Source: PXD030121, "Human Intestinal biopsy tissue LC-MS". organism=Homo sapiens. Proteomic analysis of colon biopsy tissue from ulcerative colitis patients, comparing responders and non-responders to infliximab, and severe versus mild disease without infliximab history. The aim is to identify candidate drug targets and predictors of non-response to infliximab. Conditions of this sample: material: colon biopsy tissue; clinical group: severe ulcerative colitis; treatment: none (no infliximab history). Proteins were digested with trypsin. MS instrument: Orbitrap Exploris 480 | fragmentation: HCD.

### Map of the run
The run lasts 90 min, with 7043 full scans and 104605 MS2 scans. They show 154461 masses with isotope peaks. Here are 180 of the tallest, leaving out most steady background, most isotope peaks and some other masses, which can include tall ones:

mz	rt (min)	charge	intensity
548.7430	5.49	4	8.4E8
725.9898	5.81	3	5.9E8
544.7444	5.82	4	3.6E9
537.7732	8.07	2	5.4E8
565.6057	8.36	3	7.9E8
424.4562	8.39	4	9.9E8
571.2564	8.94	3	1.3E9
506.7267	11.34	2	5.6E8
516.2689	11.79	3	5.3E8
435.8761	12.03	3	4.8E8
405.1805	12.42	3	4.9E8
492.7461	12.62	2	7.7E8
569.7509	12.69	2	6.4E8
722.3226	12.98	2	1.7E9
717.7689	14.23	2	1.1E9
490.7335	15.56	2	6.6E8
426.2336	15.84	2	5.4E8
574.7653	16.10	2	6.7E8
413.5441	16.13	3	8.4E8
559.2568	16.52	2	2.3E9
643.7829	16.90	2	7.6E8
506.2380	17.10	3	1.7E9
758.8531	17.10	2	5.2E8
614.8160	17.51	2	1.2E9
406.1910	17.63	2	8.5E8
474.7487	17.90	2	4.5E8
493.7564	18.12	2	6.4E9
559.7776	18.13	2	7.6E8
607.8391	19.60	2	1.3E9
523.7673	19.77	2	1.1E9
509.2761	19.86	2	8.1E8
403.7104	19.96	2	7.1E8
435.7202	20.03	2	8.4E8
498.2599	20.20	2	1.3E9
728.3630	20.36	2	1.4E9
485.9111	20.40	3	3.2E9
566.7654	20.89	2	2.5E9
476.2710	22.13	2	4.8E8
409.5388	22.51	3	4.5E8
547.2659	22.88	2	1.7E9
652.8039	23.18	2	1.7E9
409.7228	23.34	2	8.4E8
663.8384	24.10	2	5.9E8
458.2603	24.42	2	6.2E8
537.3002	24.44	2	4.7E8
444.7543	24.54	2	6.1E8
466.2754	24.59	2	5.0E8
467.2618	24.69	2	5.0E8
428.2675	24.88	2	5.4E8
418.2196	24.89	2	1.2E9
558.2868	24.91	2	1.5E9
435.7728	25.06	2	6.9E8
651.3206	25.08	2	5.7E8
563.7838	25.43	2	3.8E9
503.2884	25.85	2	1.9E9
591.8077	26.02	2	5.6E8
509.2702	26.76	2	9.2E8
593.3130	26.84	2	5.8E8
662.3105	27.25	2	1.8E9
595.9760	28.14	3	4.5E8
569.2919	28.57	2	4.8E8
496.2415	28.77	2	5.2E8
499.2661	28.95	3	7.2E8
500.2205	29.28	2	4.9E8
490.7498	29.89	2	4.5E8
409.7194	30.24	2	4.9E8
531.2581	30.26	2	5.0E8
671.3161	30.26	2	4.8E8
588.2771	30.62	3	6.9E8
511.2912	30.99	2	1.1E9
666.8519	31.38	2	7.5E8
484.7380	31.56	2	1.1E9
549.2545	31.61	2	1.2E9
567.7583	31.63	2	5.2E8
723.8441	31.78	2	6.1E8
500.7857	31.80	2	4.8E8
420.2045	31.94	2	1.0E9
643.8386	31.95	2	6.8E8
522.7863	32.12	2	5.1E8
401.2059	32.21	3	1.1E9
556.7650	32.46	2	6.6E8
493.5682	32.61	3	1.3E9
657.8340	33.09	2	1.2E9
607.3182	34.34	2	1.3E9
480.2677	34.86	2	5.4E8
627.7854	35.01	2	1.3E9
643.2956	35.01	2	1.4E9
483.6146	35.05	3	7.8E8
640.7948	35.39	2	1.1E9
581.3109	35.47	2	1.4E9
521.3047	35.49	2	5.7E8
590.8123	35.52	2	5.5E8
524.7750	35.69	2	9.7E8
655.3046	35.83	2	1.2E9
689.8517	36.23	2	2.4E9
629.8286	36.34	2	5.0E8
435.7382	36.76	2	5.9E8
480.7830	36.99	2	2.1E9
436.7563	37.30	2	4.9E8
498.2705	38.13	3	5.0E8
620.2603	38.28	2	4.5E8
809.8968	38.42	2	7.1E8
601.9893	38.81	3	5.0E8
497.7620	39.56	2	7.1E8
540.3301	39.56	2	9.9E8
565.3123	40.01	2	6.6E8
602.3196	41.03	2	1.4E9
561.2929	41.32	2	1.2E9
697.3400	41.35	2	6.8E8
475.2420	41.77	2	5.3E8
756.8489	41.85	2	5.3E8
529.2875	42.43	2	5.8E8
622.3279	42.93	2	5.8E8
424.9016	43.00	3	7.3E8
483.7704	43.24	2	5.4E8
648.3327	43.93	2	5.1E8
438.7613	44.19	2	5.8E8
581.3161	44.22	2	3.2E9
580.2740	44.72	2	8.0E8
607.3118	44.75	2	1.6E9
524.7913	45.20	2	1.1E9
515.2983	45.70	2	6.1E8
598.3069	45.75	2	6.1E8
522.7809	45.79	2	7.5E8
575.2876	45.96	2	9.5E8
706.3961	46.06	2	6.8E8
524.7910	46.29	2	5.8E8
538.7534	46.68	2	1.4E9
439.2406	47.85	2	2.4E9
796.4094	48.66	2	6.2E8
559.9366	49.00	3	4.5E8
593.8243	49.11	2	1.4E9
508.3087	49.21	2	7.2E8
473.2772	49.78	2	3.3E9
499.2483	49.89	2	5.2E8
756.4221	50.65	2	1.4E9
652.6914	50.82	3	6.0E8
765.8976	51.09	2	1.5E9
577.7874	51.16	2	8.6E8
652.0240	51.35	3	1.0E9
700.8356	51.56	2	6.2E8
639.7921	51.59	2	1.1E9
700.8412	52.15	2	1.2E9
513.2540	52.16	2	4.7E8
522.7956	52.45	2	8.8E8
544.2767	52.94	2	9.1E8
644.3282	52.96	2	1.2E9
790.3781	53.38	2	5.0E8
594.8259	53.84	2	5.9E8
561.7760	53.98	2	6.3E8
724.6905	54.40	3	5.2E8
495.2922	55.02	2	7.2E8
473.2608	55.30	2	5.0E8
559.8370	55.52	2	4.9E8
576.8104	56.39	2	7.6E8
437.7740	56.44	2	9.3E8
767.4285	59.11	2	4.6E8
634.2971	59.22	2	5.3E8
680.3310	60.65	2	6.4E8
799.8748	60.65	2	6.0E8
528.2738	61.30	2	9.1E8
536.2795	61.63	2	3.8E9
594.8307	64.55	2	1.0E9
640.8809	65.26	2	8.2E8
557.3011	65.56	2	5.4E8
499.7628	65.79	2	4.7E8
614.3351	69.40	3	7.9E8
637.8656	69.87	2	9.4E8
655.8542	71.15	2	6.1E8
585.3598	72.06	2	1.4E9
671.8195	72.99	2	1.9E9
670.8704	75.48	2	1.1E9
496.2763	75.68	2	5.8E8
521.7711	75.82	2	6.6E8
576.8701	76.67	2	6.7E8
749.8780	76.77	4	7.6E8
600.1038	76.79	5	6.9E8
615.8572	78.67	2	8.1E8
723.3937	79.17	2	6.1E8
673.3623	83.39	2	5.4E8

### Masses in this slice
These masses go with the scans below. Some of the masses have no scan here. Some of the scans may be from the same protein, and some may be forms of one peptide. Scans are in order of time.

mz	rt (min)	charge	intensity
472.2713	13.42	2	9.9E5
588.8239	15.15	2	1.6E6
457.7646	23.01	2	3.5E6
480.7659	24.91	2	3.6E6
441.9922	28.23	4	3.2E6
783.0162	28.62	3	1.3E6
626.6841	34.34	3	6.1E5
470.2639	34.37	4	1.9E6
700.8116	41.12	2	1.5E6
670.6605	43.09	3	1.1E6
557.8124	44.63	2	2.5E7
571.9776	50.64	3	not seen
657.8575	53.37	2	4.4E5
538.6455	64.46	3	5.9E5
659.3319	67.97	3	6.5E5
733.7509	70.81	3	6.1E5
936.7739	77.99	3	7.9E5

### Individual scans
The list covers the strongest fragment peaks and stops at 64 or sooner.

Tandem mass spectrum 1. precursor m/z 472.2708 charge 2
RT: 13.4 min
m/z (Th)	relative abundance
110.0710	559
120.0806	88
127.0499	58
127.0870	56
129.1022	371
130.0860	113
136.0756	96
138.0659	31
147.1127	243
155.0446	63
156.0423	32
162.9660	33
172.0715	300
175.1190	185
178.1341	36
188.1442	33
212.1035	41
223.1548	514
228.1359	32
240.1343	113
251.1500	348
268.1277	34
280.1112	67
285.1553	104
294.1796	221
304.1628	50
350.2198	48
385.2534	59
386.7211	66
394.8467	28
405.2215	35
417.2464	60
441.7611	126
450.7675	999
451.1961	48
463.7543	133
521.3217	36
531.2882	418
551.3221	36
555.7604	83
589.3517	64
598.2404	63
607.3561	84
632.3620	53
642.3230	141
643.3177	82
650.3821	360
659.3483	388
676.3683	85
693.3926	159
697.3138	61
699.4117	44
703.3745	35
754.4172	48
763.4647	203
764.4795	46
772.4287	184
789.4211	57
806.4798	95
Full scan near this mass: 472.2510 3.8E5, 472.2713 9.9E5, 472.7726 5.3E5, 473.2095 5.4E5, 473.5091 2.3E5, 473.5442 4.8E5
Candidate: HIVK[+43.0058]EFK (90%)
Source protein: Stress-70 protein, mitochondrial (HSPA9, P38646)
Fragment assignments:
  110.0710 H immonium
  120.0806 F immonium
  129.1022 y1-H2O
  130.0860 y1-NH3
  147.1127 y1
  223.1548 a2
  251.1500 b2
  294.1796 y2
  350.2198 b3
  463.7543 p-NH3^2
  521.3217 b4
  632.3620 b5-H2O
  676.3683 y5-NH3
  693.3926 y5
  806.4798 y6

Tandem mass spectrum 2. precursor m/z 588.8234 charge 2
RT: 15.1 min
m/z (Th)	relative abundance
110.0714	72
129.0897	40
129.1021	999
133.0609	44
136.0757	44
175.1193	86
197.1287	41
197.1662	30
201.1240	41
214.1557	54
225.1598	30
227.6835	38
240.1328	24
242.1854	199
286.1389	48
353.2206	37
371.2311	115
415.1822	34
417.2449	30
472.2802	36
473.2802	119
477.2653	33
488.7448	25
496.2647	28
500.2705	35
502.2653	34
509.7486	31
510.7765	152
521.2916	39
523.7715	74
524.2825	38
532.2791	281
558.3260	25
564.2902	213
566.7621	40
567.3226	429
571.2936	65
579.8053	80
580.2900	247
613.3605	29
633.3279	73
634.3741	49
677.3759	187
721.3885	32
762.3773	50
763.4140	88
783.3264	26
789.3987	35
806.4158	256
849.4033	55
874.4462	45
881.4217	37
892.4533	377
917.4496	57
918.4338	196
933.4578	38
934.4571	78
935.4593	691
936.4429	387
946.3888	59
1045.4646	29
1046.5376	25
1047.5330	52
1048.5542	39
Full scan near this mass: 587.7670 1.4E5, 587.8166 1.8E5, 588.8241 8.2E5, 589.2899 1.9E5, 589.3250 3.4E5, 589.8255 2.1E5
Candidate: LKEEISK[+43.0058]MR (85%) or other (15%)
Source protein: Stress-70 protein, mitochondrial (HSPA9, P38646)
Fragment assignments:
  175.1193 y1
  225.1598 b2-NH3
  242.1854 b2
  353.2206 b3-H2O
  371.2311 b3
  477.2653 y3
  500.2705 b4
  523.7715 y8-NH3^2
  532.2791 y8^2
  564.2902 y4
  613.3605 b5
  677.3759 y5
  789.3987 y6-NH3
  806.4158 y6
  917.4496 y7-H2O
  918.4338 y7-NH3
  935.4593 y7
  1046.5376 y8-NH3

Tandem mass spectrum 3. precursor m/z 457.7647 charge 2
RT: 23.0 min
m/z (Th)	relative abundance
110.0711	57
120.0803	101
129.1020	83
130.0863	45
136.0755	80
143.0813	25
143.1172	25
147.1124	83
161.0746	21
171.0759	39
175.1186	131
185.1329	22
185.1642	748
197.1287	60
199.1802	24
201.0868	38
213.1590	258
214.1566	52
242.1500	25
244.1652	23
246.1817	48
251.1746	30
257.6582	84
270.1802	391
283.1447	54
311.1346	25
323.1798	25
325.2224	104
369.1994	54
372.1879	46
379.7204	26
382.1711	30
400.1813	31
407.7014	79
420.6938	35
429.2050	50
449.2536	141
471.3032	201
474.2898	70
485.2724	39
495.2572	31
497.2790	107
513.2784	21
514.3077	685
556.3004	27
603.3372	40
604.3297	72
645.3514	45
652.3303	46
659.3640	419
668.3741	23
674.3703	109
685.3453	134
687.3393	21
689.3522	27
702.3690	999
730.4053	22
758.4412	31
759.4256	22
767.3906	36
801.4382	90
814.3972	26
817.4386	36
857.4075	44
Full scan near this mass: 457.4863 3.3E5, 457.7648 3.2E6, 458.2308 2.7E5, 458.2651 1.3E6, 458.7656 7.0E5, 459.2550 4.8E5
Candidate: LVGMPAK[+43.0058]R (90%)
Source protein: Stress-70 protein, mitochondrial (HSPA9, P38646)
Fragment assignments:
  175.1186 y1
  185.1642 a2
  213.1590 b2
  257.6582 y4^2
  270.1802 b3
  323.1798 y5^2
  449.2536 p-NH3^2
  497.2790 y4-NH3
  514.3077 y4
  645.3514 y5
  685.3453 y6-NH3
  702.3690 y6
  801.4382 y7

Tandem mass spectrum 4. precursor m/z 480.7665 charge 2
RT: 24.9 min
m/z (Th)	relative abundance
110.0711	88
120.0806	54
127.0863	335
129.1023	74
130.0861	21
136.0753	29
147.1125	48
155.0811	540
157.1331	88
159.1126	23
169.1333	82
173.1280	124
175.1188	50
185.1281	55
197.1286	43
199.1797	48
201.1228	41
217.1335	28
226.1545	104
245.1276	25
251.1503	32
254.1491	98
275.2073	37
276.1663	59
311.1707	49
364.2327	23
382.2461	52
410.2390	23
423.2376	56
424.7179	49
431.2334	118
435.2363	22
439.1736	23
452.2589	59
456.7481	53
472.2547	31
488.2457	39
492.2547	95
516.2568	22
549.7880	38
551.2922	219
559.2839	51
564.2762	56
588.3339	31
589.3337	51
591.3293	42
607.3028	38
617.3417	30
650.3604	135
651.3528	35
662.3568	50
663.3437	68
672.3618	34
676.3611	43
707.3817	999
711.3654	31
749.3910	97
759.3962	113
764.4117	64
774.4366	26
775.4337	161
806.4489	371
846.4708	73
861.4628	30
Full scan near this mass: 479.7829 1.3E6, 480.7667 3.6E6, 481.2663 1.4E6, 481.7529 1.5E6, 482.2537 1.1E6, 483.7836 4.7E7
Candidate: GPVGVQTFR (99%)
Source protein: Leukocyte-associated immunoglobulin-like receptor 1 (LAIR1, Q6GTX8) (or a close relative)
Fragment assignments:
  120.0806 F immonium
  127.0863 a2
  155.0811 b2
  169.1333 int. PV-CO
  175.1188 y1
  197.1286 int. PV
  226.1545 a3
  254.1491 b3
  311.1707 b4
  382.2461 a5
  410.2390 b5
  423.2376 y3
  452.2589 y8^2
  472.2547 p-NH3^2
  551.2922 y4
  650.3604 y5
  707.3817 y6
  806.4489 y7

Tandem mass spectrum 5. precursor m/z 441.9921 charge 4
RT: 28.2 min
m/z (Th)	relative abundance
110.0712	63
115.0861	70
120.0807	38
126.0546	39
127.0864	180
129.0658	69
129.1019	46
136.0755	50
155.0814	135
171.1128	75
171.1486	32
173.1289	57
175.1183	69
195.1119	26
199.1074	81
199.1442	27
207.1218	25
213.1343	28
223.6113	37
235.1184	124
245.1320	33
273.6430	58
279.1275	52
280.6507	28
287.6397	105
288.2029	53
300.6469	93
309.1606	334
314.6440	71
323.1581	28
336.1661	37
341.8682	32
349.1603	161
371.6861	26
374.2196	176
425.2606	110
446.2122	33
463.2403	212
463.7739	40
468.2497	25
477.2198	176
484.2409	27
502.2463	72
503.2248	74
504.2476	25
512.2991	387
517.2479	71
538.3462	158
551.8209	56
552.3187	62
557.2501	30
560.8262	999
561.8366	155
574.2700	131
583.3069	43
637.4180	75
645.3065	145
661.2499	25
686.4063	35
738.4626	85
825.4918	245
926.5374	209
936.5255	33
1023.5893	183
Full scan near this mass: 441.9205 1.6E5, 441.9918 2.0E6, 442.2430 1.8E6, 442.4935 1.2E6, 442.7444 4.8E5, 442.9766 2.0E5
Candidate: GAPHNPAPPTSTVIHIR (99%)
Source protein: Interferon-induced transmembrane protein 3 (IFITM3, Q01628)
Fragment assignments:
  110.0712 H immonium
  129.0658 b2
  171.1128 int. PT-CO
  175.1183 y1
  195.1119 int. PP
  199.1074 int. PT
  207.1218 int. PH-CO
  213.1343 y3^2
  235.1184 int. PH
  279.1275 b6-NH3^2
  287.6397 b6^2
  288.2029 y2
  314.6440 b7-NH3^2
  323.1581 b7^2
  341.8682 y9^3
  349.1603 int. PHN
  371.6861 b8^2
  374.2196 y10^3
  425.2606 y3
  446.2122 int. PHNP
  463.7739 y8^2
  477.2198 b5
  484.2409 int. PPTST
  512.2991 y9^2
  517.2479 int. PHNPA
  538.3462 y4
  551.8209 y10-H2O^2
  552.3187 y10-NH3^2
  557.2501 b6-NH3
  560.8262 y10^2
  574.2700 b6
  583.3069 int. PPTSTV
  637.4180 y5
  645.3065 b7
  738.4626 y6
  825.4918 y7
  926.5374 y8
  1023.5893 y9

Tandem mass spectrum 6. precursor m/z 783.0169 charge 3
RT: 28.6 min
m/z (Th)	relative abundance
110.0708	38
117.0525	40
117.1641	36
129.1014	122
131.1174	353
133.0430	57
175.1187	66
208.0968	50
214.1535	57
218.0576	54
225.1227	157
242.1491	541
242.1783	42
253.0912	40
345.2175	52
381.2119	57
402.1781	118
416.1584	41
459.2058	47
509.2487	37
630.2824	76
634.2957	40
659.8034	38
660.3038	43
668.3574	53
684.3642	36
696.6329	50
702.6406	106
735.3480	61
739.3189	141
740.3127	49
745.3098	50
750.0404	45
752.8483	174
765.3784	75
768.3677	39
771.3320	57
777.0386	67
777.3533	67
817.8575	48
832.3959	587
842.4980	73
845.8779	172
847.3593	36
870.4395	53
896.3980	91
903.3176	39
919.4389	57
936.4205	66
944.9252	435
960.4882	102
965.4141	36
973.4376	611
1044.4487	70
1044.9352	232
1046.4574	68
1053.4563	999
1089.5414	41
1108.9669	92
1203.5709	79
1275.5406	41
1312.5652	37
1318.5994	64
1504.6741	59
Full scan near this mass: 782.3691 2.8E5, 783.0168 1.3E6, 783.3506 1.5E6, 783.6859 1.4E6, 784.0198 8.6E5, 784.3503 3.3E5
Candidate: LQC[+57.0215]GPTGEWDNEKPTC[+57.0215]EAVR (99%)
Source protein: E-selectin (SELE, P16581)
Fragment assignments:
  133.0430 C(cam) immonium
  175.1187 y1
  214.1535 a2
  218.0576 int. C[+57.0215]G
  225.1227 b2-NH3
  242.1491 b2
  402.1781 b3
  416.1584 int. WDN
  459.2058 b4
  634.2957 y5
  659.8034 y11^2
  660.3038 y11^2 iso1
  702.6406 y18^3
  735.3480 y6
  752.8483 y12^2
  832.3959 y7
  845.8779 y14^2
  896.3980 y15^2
  936.4205 y16-NH3^2
  944.9252 y16^2
  960.4882 y8
  973.4376 y17^2
  1044.4487 y18-H2O^2
  1044.9352 y18-NH3^2
  1053.4563 y18^2
  1089.5414 y9
  1108.9669 y19-NH3^2
  1203.5709 y10
  1318.5994 y11
  1504.6741 y12

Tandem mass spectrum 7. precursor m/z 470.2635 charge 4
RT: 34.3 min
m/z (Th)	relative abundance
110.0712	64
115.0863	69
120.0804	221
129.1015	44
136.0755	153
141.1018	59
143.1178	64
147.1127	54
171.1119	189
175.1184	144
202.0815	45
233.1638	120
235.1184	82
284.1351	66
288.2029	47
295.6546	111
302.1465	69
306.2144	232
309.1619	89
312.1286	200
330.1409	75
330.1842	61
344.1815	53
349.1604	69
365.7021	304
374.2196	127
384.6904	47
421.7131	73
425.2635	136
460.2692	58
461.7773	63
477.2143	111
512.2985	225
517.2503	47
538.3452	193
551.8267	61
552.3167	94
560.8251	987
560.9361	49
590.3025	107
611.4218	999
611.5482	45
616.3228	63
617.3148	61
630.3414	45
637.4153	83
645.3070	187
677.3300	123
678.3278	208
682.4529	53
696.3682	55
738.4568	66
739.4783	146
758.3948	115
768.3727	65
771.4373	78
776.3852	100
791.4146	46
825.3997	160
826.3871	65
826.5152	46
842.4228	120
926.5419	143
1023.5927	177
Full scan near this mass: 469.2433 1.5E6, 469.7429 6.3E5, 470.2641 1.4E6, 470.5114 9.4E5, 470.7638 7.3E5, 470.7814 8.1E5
Relative to scan 5, this peptide measures about 113.09 Da heavier. Recurring here: scan 5's y4, y5, y6, y8, y9, y9^2, y10^2 and y10^3. Moved by the same mass, divided by the ion's charge: scan 5's b5 to 590.3025 (b6 here), b6^2 to 344.1815 (b7^2 here), b7 to 758.3948 (b8 here).
Candidate: LGAPHNPAPPTSTVIHIR (99%)
Source protein: Interferon-induced transmembrane protein 3 (IFITM3, Q01628)
Fragment assignments:
  110.0712 H immonium
  143.1178 a2
  171.1119 b2
  175.1184 y1
  288.2029 y2
  295.6546 b6^2
  344.1815 b7^2
  349.1604 int. PHN
  374.2196 y10^3
  425.2635 y3
  512.2985 y9^2
  517.2503 int. PHNPA
  538.3452 y4
  551.8267 y10-H2O^2
  552.3167 y10-NH3^2
  560.8251 y10^2
  590.3025 b6
  637.4153 y5
  738.4568 y6
  758.3948 b8
  926.5419 y8
  1023.5927 y9

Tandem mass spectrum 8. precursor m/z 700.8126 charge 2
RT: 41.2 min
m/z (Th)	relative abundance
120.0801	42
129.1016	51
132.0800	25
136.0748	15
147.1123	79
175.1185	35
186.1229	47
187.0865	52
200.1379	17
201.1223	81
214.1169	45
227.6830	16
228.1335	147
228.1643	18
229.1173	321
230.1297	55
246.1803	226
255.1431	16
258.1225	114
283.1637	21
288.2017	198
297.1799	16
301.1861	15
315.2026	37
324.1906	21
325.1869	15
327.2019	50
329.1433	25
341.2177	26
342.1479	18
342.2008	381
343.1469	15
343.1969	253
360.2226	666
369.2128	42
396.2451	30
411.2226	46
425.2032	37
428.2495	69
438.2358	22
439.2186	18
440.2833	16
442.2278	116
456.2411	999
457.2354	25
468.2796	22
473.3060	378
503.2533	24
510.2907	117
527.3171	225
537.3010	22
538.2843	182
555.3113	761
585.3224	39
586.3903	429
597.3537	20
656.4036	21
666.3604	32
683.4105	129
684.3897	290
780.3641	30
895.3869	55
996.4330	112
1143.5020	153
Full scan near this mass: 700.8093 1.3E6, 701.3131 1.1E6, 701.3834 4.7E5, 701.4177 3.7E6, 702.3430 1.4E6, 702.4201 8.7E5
Candidate: AWFTDNYEQAR (75%) or other (25%)
Source protein: GDP-L-fucose synthase (GFUS, Q13630), if the peptide is right
Fragment assignments:
  120.0801 F immonium
  136.0748 Y immonium
  175.1185 y1
  230.1297 a2
  258.1225 b2
  503.2533 y4
  780.3641 y6
  895.3869 y7
  996.4330 y8
  1143.5020 y9

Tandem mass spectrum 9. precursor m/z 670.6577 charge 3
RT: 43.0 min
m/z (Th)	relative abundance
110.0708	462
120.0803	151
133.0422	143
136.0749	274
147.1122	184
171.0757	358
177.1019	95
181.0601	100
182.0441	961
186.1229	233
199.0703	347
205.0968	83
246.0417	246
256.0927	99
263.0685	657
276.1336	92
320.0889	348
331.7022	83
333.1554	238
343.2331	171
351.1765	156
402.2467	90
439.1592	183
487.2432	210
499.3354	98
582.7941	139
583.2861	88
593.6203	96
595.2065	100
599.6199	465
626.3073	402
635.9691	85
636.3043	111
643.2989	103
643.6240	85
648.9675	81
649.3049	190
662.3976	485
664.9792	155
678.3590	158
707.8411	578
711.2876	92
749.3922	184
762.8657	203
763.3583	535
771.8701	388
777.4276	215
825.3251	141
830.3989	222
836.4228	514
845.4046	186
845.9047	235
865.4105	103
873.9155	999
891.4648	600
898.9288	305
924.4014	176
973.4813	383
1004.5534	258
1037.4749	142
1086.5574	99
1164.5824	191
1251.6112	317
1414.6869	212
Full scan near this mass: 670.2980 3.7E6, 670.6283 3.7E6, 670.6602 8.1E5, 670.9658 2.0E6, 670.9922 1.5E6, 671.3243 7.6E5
Candidate: NVHMNDNVLHSAFEVGAR (99%)
Source protein: GDP-L-fucose synthase (GFUS, Q13630)
Fragment assignments:
  110.0708 H immonium
  120.0803 F immonium
  186.1229 a2
  351.1765 b3
  402.2467 y4
  487.2432 y9^2
  599.6199 y16^3
  664.9792 p-NH3^3
  678.3590 y6
  711.2876 b6
  749.3922 y7
  825.3251 b7
  830.3989 y15^2
  836.4228 y8
  845.4046 b15-H2O^2
  845.9047 b15-H2O^2 iso1
  873.9155 b16-H2O^2
  898.9288 y16^2
  924.4014 b8
  973.4813 y9
  1037.4749 b9
  1086.5574 y10
  1414.6869 y13
Likely co-fragmented peptide: DM[+15.9949]GFQYSC[+57.0215]INDYRPVK [z=3] - y1 147.1122, b2 263.0685, b3 320.0889, y3 343.2331, y4 499.3354, y5 662.3976, y6 777.4276, y7 891.4648, y8 1004.5534, y9 1164.5824, y10 1251.6112

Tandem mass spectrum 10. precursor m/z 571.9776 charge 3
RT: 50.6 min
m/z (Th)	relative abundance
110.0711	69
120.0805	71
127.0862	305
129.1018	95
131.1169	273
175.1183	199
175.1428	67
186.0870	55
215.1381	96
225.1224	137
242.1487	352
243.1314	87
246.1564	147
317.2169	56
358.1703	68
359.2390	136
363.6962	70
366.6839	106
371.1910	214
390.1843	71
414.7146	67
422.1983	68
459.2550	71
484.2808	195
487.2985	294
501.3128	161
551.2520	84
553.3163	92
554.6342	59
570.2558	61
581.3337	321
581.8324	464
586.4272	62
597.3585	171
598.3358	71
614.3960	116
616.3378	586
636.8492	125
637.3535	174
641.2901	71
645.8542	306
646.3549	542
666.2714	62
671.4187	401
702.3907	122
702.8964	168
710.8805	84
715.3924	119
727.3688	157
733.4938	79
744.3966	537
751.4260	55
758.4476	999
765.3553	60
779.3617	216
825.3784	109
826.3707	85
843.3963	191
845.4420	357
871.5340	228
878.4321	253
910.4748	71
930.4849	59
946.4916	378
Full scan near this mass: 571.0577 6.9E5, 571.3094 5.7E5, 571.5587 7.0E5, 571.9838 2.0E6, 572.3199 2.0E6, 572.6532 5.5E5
Candidate: QATK[+43.0058]DAGQISGLNVLR (30%) or [+43.0058]-QATKDAGQISGLNVLR (5%) or other (65%)
The fragments leave the site open.
Source protein: Stress-70 protein, mitochondrial (HSPA9, P38646), if the peptide is right
Fragment assignments (top candidate):
  175.1183 y1
  358.1703 b7^2
  422.1983 b8^2
  484.2808 y4-NH3
  501.3128 y4
  570.2558 b5-NH3
  614.3960 y5
  641.2901 b6-NH3
  671.4187 y6
  758.4476 y7
  825.3784 b8-H2O
  826.3707 b8-NH3
  843.3963 b8
  871.5340 y8

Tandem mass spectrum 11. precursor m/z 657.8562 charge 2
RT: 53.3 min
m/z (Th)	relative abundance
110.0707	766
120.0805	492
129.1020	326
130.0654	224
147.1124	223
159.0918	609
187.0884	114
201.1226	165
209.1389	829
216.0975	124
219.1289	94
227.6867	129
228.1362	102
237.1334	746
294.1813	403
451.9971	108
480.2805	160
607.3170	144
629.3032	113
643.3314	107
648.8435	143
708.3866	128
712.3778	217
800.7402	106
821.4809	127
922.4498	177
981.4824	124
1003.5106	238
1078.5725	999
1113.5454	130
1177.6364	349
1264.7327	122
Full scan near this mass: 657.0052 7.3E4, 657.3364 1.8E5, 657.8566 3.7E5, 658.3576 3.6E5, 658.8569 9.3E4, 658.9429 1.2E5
Candidate: HVEQLVESVFK (99%)
Source protein: RAS guanyl-releasing protein 4 (RASGRP4, Q8TDF6)
Fragment assignments:
  110.0707 H immonium
  120.0805 F immonium
  129.1020 y1-H2O
  147.1124 y1
  209.1389 a2
  237.1334 b2
  294.1813 y2
  480.2805 y4
  607.3170 b5
  648.8435 p-H2O^2
  708.3866 y6
  821.4809 y7
  922.4498 b8
  1003.5106 b9-H2O
  1078.5725 y9
  1177.6364 y10

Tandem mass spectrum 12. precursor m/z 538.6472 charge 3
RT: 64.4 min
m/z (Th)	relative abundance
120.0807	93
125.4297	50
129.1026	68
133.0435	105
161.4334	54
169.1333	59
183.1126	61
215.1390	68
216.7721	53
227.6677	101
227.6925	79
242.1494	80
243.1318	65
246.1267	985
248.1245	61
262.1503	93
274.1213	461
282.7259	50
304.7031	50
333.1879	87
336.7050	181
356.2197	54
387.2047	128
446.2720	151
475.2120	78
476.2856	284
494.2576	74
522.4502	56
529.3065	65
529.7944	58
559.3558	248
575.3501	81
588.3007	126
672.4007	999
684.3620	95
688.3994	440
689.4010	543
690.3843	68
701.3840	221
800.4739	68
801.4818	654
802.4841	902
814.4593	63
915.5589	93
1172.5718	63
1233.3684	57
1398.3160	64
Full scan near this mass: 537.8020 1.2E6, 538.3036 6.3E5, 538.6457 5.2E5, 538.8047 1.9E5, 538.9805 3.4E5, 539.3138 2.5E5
Candidate: SSK[+43.0058]ELLLQPVTISR (60%) or [+43.0058]-SSKELLLQPVTISR (25%) or other (15%)
The fragments leave the site open.
Source protein: Actin-related protein 2/3 complex subunit 4 (ARPC4, P59998)
Fragment assignments (top candidate):
  262.1503 y2
  336.7050 y6^2
  356.2197 int. ELL
  475.2120 b4
  476.2856 y4
  575.3501 y5
  588.3007 b5
  672.4007 y6
  684.3620 b6-NH3
  701.3840 b6
  800.4739 y7
  814.4593 b7

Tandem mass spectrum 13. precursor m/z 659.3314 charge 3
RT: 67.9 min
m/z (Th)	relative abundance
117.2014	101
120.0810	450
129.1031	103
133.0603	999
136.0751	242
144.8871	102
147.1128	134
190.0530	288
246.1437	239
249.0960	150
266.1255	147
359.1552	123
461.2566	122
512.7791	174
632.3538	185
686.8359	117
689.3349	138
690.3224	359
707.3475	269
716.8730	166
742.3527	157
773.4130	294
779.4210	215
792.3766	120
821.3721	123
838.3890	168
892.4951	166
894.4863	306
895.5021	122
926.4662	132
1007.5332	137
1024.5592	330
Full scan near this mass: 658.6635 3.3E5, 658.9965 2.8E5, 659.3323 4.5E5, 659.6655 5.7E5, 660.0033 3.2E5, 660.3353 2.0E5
Candidate: QHIVNDMNPGNLHLFIN (90%)
Source protein: Protein NDRG1 (NDRG1, Q92597)
Fragment assignments:
  120.0810 F immonium
  133.0603 y1
  246.1437 y2
  249.0960 b2-NH3
  266.1255 b2
  461.2566 b4-NH3
  512.7791 y9^2
  632.3538 int. PGNLHL
  689.3349 b6-H2O
  690.3224 b6-NH3
  707.3475 b6
  792.3766 b14^2
  821.3721 b7-NH3
  838.3890 b7
  1007.5332 y9-NH3
  1024.5592 y9

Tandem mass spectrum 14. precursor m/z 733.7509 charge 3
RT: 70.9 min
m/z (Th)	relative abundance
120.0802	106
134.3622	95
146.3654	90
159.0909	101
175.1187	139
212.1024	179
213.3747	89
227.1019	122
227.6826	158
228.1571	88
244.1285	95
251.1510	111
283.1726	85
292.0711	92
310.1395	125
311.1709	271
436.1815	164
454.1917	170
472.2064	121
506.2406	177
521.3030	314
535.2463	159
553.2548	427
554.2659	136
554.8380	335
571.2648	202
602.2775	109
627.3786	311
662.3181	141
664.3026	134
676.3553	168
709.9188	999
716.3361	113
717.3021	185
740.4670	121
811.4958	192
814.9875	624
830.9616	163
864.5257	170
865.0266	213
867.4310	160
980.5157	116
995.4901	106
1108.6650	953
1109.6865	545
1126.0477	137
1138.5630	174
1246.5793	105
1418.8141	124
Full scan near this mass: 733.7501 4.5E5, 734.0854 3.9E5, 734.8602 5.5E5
Candidate: SGPETVPLPNVPSIALPSKPAK (90%)
Source protein: Charged multivesicular body protein 4b (CHMP4B, Q9H444) (or a close relative)
Fragment assignments:
  212.1024 int. PN
  227.1019 int. PE
  311.1709 int. PNV
  454.1917 b5-H2O
  472.2064 b5
  521.3030 int. PLPNV
  553.2548 b6-H2O
  554.8380 y11^2
  571.2648 b6
  627.3786 y6
  709.9188 y14^2
  740.4670 y7
  811.4958 y8
  814.9875 y16^2
  864.5257 y17^2
  865.0266 y17^2 iso1
  1108.6650 y11
  1418.8141 y14

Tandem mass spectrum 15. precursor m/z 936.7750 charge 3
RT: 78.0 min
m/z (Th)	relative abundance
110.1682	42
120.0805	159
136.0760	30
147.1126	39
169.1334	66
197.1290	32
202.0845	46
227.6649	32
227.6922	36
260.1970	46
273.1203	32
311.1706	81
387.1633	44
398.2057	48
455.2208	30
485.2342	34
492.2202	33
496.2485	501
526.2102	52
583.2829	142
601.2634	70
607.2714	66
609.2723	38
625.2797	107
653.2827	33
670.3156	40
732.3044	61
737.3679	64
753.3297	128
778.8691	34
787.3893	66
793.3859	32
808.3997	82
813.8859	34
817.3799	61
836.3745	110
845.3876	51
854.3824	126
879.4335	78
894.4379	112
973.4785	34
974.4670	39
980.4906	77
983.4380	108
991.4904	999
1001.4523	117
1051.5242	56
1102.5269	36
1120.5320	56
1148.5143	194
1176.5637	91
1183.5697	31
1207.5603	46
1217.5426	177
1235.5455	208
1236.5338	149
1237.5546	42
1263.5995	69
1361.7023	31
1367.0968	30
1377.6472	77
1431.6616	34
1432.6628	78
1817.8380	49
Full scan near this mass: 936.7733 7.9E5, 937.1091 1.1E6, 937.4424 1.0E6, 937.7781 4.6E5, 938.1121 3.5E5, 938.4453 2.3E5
Candidate: [+42.0106]-MNHTVQTFFSPVNSGQPPNYEMLK (99%)
Source protein: Interferon-induced transmembrane protein 3 (IFITM3, Q01628) (or a close relative)
Fragment assignments:
  120.0805 F immonium
  136.0760 Y immonium
  147.1126 y1
  169.1334 int. PV-CO
  197.1290 int. PV
  260.1970 y2
  273.1203 int. SGQ
  311.1706 int. PVN
  387.1633 int. NSGQ
  398.2057 int. SPVN
  455.2208 int. PVNSG
  492.2202 b8-H2O^2
  496.2485 y8^2
  526.2102 b4
  583.2829 int. PVNSGQ
  601.2634 int. PPNYE
  607.2714 b5-H2O
  609.2723 b10-H2O^2
  625.2797 b5
  732.3044 int. PPNYEM
  753.3297 b6
  778.8691 y14-NH3^2
  787.3893 y14^2
  836.3745 b7-H2O
  845.3876 b15^2
  854.3824 b7
  894.4379 y7
  973.4785 y8-H2O
  974.4670 y8-NH3
  983.4380 b8-H2O
  991.4904 y8
  1001.4523 b8
  1102.5269 y9-NH3
  1148.5143 b9
  1176.5637 y10
  1183.5697 y21-H2O^2
  1207.5603 a10
  1217.5426 b10-H2O
  1235.5455 b10
  1263.5995 y11
  1377.6472 y12
  1431.6616 b12
  1817.8380 b16

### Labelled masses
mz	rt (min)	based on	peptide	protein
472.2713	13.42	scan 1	HIVK[+43.0058]EFK	HSPA9
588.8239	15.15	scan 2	LKEEISK[+43.0058]MR	HSPA9
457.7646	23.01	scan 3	LVGMPAK[+43.0058]R	HSPA9
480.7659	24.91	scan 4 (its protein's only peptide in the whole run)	GPVGVQTFR	LAIR1 (or a close relative) (rests on one peptide)
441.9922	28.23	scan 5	GAPHNPAPPTSTVIHIR	IFITM3
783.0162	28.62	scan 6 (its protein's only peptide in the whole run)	LQC[+57.0215]GPTGEWDNEKPTC[+57.0215]EAVR	SELE (rests on one peptide)
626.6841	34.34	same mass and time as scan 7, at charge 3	LGAPHNPAPPTSTVIHIR	IFITM3
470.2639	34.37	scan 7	LGAPHNPAPPTSTVIHIR	IFITM3
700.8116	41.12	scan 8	AWFTDNYEQAR (uncertain)	GFUS, if the peptide is right
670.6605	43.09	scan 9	NVHMNDNVLHSAFEVGAR	GFUS
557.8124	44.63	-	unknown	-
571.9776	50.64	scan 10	QATK[+43.0058]DAGQISGLNVLR (only a guess)	HSPA9, if the peptide is right
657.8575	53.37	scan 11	HVEQLVESVFK	RASGRP4
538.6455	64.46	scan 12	SSK[+43.0058]ELLLQPVTISR (site uncertain)	ARPC4
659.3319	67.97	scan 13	QHIVNDMNPGNLHLFIN	NDRG1
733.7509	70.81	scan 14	SGPETVPLPNVPSIALPSKPAK	CHMP4B (or a close relative)
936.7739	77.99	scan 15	[+42.0106]-MNHTVQTFFSPVNSGQPPNYEMLK	IFITM3 (or a close relative)

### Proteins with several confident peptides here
- Scans 1, 2 and 3: 3 peptides of Stress-70 protein, mitochondrial (HSPA9, P38646). These scans cover residues 100-107, 285-291 and 611-619 of its 679 residues. Scan 10 may belong here too.
- Scans 5, 7 and 15: 3 peptides of Interferon-induced transmembrane protein 3 (IFITM3, Q01628). These scans cover residues 1-24 and 32-49 of its 133 residues. 1 of the peptides could also come from a close relative.